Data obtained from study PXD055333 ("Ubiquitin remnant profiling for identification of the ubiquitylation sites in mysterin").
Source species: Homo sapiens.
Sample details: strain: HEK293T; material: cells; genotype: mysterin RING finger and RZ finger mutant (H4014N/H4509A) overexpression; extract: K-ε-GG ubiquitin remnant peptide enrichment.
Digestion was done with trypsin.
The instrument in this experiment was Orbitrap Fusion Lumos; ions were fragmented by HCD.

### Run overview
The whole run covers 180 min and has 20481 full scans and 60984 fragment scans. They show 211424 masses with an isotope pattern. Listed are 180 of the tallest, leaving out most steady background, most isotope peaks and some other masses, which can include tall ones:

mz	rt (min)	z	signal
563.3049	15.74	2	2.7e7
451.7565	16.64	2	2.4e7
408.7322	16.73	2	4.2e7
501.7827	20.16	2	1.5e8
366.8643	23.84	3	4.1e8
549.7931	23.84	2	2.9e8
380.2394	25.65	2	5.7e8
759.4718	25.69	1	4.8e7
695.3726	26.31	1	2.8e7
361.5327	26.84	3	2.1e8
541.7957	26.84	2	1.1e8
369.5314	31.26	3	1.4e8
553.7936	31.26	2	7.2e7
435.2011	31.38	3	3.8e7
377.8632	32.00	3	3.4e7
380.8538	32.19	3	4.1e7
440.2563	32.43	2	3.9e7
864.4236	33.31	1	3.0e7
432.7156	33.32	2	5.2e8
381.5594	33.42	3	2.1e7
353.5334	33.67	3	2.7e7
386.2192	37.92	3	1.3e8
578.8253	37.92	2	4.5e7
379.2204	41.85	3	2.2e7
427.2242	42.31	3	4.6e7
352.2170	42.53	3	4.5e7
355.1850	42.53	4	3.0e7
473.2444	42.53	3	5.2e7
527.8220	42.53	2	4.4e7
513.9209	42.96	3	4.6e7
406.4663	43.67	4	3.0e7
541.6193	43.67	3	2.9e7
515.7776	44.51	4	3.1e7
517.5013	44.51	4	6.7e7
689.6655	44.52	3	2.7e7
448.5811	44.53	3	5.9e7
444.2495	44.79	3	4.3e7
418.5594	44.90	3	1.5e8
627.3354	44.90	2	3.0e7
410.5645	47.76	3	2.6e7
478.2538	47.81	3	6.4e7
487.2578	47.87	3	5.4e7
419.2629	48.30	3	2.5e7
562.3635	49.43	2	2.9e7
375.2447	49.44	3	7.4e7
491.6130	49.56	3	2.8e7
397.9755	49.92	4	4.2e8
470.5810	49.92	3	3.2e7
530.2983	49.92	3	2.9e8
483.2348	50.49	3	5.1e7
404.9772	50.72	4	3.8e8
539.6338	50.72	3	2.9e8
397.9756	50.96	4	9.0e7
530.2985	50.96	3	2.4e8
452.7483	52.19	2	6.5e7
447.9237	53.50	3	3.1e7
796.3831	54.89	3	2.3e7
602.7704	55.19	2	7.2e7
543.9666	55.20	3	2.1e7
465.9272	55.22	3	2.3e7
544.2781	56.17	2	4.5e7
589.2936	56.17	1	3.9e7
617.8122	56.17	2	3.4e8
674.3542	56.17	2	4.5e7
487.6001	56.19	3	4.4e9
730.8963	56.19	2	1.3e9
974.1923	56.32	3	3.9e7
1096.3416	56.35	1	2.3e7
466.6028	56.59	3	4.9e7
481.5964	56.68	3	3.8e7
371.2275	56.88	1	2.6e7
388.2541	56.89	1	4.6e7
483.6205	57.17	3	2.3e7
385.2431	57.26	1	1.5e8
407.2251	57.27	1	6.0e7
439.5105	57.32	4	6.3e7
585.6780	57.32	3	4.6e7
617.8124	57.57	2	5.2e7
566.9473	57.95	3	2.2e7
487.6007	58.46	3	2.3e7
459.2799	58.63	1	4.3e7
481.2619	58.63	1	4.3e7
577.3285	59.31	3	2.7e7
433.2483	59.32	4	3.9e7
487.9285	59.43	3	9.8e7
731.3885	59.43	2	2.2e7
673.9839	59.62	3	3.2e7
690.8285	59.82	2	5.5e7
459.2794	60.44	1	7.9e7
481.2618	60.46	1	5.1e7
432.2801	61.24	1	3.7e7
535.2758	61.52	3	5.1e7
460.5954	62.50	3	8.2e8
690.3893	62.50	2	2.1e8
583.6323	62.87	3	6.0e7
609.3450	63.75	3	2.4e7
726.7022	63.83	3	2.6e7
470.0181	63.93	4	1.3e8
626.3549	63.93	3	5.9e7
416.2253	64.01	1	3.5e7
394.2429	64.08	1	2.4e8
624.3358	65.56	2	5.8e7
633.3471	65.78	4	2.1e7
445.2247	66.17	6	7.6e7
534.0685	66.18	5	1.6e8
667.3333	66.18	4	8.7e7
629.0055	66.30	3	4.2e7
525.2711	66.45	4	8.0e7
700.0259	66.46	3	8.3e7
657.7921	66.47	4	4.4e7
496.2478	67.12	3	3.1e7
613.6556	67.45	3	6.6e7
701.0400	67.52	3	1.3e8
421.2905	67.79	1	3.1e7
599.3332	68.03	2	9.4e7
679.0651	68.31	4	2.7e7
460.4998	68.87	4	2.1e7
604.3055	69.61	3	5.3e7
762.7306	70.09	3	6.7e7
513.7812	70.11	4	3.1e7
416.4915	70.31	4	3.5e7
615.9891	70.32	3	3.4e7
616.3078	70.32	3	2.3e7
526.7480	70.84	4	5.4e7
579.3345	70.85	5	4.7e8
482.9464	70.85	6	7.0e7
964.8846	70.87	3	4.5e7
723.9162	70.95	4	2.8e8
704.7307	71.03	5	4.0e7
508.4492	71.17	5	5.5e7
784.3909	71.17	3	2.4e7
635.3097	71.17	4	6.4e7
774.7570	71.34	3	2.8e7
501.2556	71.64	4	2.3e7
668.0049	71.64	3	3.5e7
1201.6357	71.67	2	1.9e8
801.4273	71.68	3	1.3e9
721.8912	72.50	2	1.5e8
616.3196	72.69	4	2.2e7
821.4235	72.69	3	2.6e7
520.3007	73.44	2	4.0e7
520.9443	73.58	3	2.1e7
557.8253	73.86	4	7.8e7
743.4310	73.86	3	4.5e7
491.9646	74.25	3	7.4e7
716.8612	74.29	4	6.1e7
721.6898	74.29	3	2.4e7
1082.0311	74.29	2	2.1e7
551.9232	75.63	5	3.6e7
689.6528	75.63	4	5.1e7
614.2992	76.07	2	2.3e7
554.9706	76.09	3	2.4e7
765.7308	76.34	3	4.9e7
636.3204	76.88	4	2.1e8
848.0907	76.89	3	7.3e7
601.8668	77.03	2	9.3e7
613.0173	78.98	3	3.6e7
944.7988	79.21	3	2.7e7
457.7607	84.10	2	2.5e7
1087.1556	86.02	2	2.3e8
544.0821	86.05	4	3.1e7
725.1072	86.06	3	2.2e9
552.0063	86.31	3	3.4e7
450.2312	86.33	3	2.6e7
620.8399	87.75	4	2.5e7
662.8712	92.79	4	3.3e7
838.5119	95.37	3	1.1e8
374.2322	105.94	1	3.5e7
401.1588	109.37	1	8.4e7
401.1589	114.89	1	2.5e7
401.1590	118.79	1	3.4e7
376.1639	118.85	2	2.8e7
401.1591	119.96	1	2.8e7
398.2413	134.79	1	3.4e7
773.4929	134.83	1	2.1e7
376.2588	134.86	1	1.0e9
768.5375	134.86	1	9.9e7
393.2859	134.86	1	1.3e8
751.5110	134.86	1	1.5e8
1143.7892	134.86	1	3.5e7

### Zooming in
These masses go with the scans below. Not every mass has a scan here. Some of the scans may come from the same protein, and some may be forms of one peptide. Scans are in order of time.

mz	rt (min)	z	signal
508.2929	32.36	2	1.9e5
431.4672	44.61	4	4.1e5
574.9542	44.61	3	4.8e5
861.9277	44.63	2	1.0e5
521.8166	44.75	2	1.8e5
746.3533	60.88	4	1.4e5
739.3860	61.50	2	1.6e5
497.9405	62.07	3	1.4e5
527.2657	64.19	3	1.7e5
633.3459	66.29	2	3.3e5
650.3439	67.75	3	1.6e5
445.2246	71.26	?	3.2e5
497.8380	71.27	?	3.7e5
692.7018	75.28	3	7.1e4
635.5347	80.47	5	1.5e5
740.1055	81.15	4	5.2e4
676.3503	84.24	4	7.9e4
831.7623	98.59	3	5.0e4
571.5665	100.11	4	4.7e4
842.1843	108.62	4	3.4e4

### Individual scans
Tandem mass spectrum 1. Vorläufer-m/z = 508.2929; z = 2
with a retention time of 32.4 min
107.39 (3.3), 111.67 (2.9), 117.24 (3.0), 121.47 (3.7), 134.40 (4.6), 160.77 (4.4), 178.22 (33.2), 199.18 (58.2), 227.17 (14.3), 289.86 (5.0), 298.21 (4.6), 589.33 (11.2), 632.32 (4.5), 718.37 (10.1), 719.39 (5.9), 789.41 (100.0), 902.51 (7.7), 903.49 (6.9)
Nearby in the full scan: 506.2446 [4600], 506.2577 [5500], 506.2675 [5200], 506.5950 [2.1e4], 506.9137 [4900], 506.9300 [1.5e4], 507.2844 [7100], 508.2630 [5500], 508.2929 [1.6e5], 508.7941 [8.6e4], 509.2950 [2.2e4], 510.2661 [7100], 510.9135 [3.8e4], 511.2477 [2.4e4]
ID: ILAEK(+114.04)AEK
Confidence: highly likely
Other contenders: ILAEKAEK(+114.04) - less likely
Positional isomers that this scan does not fully resolve.
Peak identities (top candidate): 589.33 y4, 718.37 y5, 789.41 y6, 902.51 y7, 227.17 b2, 298.21 b3, 199.18 a2

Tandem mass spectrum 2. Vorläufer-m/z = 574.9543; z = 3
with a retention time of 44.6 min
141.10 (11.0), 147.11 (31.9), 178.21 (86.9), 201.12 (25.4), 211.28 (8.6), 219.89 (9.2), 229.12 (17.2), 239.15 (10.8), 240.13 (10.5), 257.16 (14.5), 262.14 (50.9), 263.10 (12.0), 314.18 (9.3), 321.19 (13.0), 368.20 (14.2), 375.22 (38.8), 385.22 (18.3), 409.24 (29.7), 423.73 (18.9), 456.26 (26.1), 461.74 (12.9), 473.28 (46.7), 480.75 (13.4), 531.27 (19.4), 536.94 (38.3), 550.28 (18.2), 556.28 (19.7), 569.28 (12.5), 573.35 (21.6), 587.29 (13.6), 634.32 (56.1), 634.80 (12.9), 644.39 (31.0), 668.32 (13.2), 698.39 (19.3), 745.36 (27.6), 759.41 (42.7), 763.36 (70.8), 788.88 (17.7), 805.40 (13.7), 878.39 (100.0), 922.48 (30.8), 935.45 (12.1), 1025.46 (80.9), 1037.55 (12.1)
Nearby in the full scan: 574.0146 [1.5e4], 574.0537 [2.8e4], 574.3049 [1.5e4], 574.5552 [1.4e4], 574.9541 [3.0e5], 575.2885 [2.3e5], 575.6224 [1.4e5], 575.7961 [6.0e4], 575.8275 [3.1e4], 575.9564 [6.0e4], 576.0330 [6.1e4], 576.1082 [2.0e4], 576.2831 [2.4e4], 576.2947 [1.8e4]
ID: KQQAK(+114.04)FDEC(+57.02)VLDK
Confidence: almost certain
Peak identities: 147.11 y1, 262.14 y2, 375.22 y3, 634.32 y5, 763.36 y6, 878.39 y7, 1025.46 y8, 257.16 b2, 385.22 b3, 456.26 b4, 698.39 b5, 480.75 b7(2+), 788.88 b12(2+), 745.36 y6-18, 239.15 b2-18, 240.13 b2-17, 368.20 b3-17, 569.28 parent-17(3+), 201.12 int. LD-28, 229.12 int. LD, 263.10 int. FD, 314.18 int. AK(+114.04)

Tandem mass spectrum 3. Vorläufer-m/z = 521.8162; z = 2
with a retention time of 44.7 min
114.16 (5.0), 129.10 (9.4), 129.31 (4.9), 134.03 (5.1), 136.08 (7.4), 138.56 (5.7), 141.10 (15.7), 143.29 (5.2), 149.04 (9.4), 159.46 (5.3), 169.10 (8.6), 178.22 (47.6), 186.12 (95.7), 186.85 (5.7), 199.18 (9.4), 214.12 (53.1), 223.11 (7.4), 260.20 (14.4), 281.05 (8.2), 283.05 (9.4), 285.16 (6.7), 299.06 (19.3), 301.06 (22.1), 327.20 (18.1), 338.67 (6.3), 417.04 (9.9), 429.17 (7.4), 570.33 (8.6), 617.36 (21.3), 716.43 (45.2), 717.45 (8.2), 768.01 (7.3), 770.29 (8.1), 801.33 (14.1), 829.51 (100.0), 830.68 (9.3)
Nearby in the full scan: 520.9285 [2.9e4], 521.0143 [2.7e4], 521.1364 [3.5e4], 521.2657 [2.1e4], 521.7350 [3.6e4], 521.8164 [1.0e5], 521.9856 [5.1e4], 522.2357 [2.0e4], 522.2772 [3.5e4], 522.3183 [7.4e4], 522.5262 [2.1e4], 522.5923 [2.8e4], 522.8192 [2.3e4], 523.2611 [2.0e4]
ID: NVLVK(+114.04)DLK
Confidence: almost certain
Peak identities: 260.20 y2, 617.36 y4, 716.43 y5, 829.51 y6, 214.12 b2, 327.20 b3, 129.10 y1-18, 186.12 a2, 570.33 int. LVK(+114.04)D

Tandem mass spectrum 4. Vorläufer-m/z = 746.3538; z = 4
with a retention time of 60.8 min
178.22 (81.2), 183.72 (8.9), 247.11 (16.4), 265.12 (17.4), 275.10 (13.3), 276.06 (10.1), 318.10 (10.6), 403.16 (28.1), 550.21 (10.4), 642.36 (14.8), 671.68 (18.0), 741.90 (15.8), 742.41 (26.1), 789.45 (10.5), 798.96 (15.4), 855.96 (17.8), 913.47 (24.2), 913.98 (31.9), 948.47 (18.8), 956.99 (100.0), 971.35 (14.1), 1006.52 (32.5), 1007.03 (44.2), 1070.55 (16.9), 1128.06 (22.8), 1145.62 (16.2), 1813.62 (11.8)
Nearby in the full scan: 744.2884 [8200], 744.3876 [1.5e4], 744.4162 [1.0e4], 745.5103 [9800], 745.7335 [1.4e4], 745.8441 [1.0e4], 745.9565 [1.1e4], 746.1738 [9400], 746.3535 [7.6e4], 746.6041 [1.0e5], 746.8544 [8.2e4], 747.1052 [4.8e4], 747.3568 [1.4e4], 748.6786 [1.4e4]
ID: EYQFC(+57.02)DGAVSDDLSIHSK(+114.04)QIEGNKK
Confidence: about even
Other contenders: EYQFC(+57.02)DGAVSDDLSIHSKQIEGNK(+114.04)K - less likely
Positional isomers that this scan does not fully resolve.
Peak identities (top candidate): 1145.62 y9, 741.90 y12(2+), 855.96 y14(2+), 913.47 y15(2+), 956.99 y16(2+), 1006.52 y17(2+), 1070.55 y19(2+), 1128.06 y20(2+), 971.35 b8, 948.47 y16-17(2+), 275.10 b2-18, 403.16 b3-18, 265.12 a2, 276.06 int. C(+57.02)D, 742.41 y12(2+) isotope, 913.98 y15(2+) isotope, 1007.03 y17(2+) isotope

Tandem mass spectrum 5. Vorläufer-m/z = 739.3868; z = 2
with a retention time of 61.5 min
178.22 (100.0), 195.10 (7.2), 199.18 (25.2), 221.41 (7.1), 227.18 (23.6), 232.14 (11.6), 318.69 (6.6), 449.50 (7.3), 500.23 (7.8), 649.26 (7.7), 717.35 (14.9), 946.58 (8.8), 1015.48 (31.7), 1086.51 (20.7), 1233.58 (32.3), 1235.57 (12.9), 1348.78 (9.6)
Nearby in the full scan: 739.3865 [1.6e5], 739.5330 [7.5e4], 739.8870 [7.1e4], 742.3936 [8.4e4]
ID: unknown

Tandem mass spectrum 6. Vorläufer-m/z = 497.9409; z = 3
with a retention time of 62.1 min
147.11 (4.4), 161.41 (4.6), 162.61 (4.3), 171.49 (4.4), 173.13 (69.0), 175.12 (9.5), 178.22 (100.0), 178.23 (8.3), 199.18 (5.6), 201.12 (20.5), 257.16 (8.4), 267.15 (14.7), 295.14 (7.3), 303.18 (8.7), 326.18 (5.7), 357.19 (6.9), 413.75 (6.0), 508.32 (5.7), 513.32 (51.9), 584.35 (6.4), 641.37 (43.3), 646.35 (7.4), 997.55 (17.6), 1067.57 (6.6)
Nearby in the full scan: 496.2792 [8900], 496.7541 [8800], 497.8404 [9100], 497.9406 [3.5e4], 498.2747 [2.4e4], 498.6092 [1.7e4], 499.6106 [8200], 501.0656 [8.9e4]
ID: SLFFGGK(+114.04)GAPLQR
Confidence: almost certain
Peak identities: 175.12 y1, 303.18 y2, 513.32 y4, 257.16 y4(2+), 584.35 y5, 641.37 y6, 997.55 y9, 646.35 y11(2+), 201.12 b2, 173.13 a2, 267.15 int. FF-28, 295.14 int. FF, 357.19 int. GGK(+114.04)

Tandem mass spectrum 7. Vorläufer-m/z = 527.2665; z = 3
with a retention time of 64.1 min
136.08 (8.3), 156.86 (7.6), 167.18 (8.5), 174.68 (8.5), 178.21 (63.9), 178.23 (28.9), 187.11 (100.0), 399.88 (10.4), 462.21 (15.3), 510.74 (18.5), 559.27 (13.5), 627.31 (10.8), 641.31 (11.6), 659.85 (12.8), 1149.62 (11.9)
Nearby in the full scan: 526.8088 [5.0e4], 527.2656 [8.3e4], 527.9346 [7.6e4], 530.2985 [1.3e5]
ID: MPEK(+114.04)EPPPPYLPA
Confidence: highly likely
Peak identities: 187.11 y2, 462.21 b7(2+), 510.74 b8(2+), 559.27 b9(2+), 136.08 imm Y

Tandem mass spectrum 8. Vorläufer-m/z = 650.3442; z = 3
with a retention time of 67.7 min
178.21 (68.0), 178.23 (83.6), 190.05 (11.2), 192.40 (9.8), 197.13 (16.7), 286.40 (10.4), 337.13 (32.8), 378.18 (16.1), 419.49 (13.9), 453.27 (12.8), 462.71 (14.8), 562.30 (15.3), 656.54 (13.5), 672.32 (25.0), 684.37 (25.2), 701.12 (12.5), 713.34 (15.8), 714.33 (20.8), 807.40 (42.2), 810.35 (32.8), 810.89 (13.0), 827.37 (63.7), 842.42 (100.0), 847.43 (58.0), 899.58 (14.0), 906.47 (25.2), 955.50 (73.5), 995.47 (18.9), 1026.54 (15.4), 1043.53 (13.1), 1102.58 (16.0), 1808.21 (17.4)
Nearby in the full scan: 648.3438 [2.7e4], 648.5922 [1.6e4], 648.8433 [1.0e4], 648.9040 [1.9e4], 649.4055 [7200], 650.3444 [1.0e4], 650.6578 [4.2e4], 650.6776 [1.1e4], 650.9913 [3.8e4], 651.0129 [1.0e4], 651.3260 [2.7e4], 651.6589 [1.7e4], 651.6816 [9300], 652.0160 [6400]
ID: AK(+114.04)ADALYPVVSAASIC(+57.02)AK
Confidence: highly likely
Peak identities: 378.18 y3, 807.40 y8, 906.47 y9, 1102.58 y11, 684.37 b6, 847.43 b7

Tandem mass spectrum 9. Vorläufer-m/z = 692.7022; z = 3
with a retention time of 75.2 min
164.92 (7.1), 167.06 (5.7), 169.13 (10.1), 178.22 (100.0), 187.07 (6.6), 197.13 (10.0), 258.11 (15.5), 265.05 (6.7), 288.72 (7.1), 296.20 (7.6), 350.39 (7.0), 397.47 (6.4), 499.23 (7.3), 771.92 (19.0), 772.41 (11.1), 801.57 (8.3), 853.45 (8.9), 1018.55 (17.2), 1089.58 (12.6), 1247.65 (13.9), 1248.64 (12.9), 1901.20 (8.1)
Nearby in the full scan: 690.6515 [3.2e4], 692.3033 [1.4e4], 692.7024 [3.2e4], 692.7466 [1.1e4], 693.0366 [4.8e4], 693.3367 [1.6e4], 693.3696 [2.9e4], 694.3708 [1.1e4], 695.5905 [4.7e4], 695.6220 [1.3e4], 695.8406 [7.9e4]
ID: ADALYPVVSAASIC(+57.02)AK(+114.04)VAR
Confidence: highly likely
Peak identities: 1018.55 y8, 1089.58 y9, 1247.65 y11, 771.92 y14(2+), 853.45 y15(2+), 187.07 b2, 258.11 b3, 296.20 int. PVV

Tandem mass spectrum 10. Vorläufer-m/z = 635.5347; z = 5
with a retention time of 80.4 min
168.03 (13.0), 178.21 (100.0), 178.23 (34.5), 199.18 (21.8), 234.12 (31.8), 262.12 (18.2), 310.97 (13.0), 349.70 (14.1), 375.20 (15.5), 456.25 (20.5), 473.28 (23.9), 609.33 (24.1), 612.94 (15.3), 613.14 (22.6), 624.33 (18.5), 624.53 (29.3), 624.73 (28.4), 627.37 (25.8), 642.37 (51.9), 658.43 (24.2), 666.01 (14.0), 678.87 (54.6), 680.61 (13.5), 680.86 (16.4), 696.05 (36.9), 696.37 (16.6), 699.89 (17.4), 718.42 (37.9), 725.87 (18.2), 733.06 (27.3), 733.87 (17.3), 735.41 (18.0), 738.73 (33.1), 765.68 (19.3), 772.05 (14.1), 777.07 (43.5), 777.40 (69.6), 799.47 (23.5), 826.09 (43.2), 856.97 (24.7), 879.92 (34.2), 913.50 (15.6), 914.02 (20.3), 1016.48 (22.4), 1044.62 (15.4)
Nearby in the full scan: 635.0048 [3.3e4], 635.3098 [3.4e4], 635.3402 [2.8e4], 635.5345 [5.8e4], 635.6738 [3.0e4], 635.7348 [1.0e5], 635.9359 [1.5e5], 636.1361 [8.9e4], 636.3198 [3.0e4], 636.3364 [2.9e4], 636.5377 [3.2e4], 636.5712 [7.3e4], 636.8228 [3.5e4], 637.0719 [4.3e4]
ID: KQQAK(+114.04)FDEC(+57.02)VLDKLGWVRPDLGELSK
Confidence: more likely than not
Other contenders: K(+114.04)QQAKFDEC(+57.02)VLDKLGWVRPDLGELSK - less likely
Positional isomers that this scan does not fully resolve.
Peak identities (top candidate): 678.87 y12(2+), 735.41 y13(2+), 799.47 y14(2+), 856.97 y15(2+), 913.50 y16(2+), 642.37 y17(3+), 738.73 y19(3+), 777.07 y20(3+), 826.09 y21(3+), 456.25 b4, 349.70 b5(2+), 777.40 y20(3+) isotope

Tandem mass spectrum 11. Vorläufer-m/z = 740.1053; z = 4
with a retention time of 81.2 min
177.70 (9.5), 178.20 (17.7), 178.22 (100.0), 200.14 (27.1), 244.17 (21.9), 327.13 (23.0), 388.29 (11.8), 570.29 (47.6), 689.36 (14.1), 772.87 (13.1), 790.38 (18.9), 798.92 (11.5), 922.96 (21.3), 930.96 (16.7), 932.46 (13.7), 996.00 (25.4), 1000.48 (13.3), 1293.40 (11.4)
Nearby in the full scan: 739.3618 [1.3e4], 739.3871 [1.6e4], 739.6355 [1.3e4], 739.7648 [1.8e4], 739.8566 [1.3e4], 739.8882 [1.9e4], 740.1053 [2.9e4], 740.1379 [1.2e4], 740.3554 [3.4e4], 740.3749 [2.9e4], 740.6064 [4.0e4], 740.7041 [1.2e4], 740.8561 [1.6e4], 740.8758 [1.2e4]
ID: K(+114.04)WQFVEKLQDLDTDYGSGYPNDPK
Confidence: about even
Other contenders: KWQFVEK(+114.04)LQDLDTDYGSGYPNDPK - less likely
Positional isomers that this scan does not fully resolve.
Peak identities (top candidate): 244.17 y2, 570.29 y5, 790.38 y7, 932.46 b6, 930.96 b14(2+), 327.13 int. PND

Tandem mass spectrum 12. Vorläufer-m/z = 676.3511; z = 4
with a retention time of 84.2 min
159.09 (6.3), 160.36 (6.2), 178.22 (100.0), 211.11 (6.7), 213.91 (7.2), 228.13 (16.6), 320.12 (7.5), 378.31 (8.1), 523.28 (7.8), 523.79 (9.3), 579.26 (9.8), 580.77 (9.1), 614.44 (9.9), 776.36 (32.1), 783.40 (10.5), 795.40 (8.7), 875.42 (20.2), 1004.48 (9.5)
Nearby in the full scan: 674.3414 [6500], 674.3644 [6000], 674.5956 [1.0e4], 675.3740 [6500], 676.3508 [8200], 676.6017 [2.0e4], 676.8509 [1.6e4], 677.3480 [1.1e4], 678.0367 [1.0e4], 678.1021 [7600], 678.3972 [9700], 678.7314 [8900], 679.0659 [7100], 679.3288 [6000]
ID: LNLSTRPEK(+114.04)FLGDIEVWDQAEK
Confidence: about even
Peak identities: 776.36 y6, 875.42 y7, 1004.48 y8, 228.13 b2, 211.11 b2-17, 159.09 imm W

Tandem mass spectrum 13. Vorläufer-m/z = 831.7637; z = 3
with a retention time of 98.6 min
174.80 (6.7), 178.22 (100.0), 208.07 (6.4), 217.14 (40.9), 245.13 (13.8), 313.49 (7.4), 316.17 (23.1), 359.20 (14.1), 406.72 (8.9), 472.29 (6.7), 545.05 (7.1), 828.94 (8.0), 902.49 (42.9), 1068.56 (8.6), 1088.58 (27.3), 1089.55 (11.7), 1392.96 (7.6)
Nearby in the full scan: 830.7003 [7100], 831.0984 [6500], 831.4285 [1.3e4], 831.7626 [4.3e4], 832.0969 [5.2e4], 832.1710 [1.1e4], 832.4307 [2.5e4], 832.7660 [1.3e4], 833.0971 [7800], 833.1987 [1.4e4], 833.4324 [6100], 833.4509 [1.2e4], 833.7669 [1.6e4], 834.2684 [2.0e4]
ID: MIAILTENYGGK(+114.04)WPFWLSPR
Confidence: highly likely
Peak identities: 359.20 y3, 472.29 y4, 902.49 y7, 1088.58 y8, 245.13 b2, 316.17 b3, 217.14 a2

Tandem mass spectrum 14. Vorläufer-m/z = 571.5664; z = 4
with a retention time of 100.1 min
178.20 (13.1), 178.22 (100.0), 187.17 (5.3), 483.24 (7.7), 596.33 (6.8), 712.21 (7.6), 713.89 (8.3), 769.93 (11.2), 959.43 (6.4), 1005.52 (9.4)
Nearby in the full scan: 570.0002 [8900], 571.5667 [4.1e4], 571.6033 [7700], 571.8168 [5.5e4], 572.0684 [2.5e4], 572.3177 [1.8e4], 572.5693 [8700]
ID: LTAC(+57.02)SLVLLGHIFYVLGNHR
Confidence: about even
Peak identities: 483.24 y4, 596.33 y5, 1005.52 y8, 769.93 y13(2+)

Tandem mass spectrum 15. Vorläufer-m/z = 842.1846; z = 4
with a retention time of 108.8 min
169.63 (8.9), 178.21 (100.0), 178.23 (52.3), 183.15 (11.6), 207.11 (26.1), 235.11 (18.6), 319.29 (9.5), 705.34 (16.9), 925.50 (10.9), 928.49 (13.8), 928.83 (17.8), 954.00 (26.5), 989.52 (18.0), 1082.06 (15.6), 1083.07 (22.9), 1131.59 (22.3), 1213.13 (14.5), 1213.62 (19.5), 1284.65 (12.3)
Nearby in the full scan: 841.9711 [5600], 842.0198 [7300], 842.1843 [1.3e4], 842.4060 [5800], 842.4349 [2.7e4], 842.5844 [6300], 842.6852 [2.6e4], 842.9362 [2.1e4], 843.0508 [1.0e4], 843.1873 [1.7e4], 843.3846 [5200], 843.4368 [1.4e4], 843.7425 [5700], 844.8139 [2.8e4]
ID: AYFTTPIFYVNAAPHIGHLYSALLADALC(+57.02)R
Confidence: about even
Peak identities: 705.34 y6, 954.00 y17(2+), 989.52 y18(2+), 1082.06 y20(2+), 1131.59 y21(2+), 1213.13 y22(2+), 235.11 b2, 207.11 a2

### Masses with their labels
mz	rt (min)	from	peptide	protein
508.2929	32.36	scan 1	ILAEK(+114.04)AEK (site uncertain)	TARS1
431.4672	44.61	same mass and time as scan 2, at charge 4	KQQAK(+114.04)FDEC(+57.02)VLDK	NDUFA8
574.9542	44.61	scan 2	KQQAK(+114.04)FDEC(+57.02)VLDK	NDUFA8
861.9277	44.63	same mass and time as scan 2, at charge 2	KQQAK(+114.04)FDEC(+57.02)VLDK	NDUFA8
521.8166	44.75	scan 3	NVLVK(+114.04)DLK	TRAFD1
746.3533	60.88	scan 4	EYQFC(+57.02)DGAVSDDLSIHSK(+114.04)QIEGNKK (site uncertain)	ZMYM1
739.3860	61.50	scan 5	unknown	-
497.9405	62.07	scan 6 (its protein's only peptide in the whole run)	SLFFGGK(+114.04)GAPLQR	ANKZF1 (rests on one peptide)
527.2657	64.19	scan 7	MPEK(+114.04)EPPPPYLPA	LAPTM4A
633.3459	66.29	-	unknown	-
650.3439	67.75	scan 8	AK(+114.04)ADALYPVVSAASIC(+57.02)AK	RNASEH2A
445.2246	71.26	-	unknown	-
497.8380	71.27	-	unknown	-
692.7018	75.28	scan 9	ADALYPVVSAASIC(+57.02)AK(+114.04)VAR	RNASEH2A
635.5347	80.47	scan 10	KQQAK(+114.04)FDEC(+57.02)VLDKLGWVRPDLGELSK (site uncertain)	NDUFA8
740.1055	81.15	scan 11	K(+114.04)WQFVEKLQDLDTDYGSGYPNDPK (only a guess)	RNASEH2A, if the peptide is right
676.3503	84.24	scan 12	LNLSTRPEK(+114.04)FLGDIEVWDQAEK (uncertain)	TARS1, if the peptide is right
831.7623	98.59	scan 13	MIAILTENYGGK(+114.04)WPFWLSPR	TARS1
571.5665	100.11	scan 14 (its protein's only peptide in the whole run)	LTAC(+57.02)SLVLLGHIFYVLGNHR (uncertain)	MAU2, if the peptide is right (rests on one peptide)
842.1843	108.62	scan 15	AYFTTPIFYVNAAPHIGHLYSALLADALC(+57.02)R (uncertain)	MARS2, if the peptide is right

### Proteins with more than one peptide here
- Scans 1 and 13: 2 peptides of Threonine--tRNA ligase 1, cytoplasmic (TARS1, P26639). These scans cover residues 71-78 and 600-619 of its 723 residues. Scan 12 may belong here too.
- Scans 2 and 10: 2 peptides of NADH dehydrogenase [ubiquinone] 1 alpha subcomplex subunit 8 (NDUFA8, P51970). These scans cover residues 102-127 of its 172 residues.
- Scans 8 and 9: 2 peptides of Ribonuclease H2 subunit A (RNASEH2A, O75792). These scans cover residues 166-186 of its 299 residues. Scan 11 may belong here too.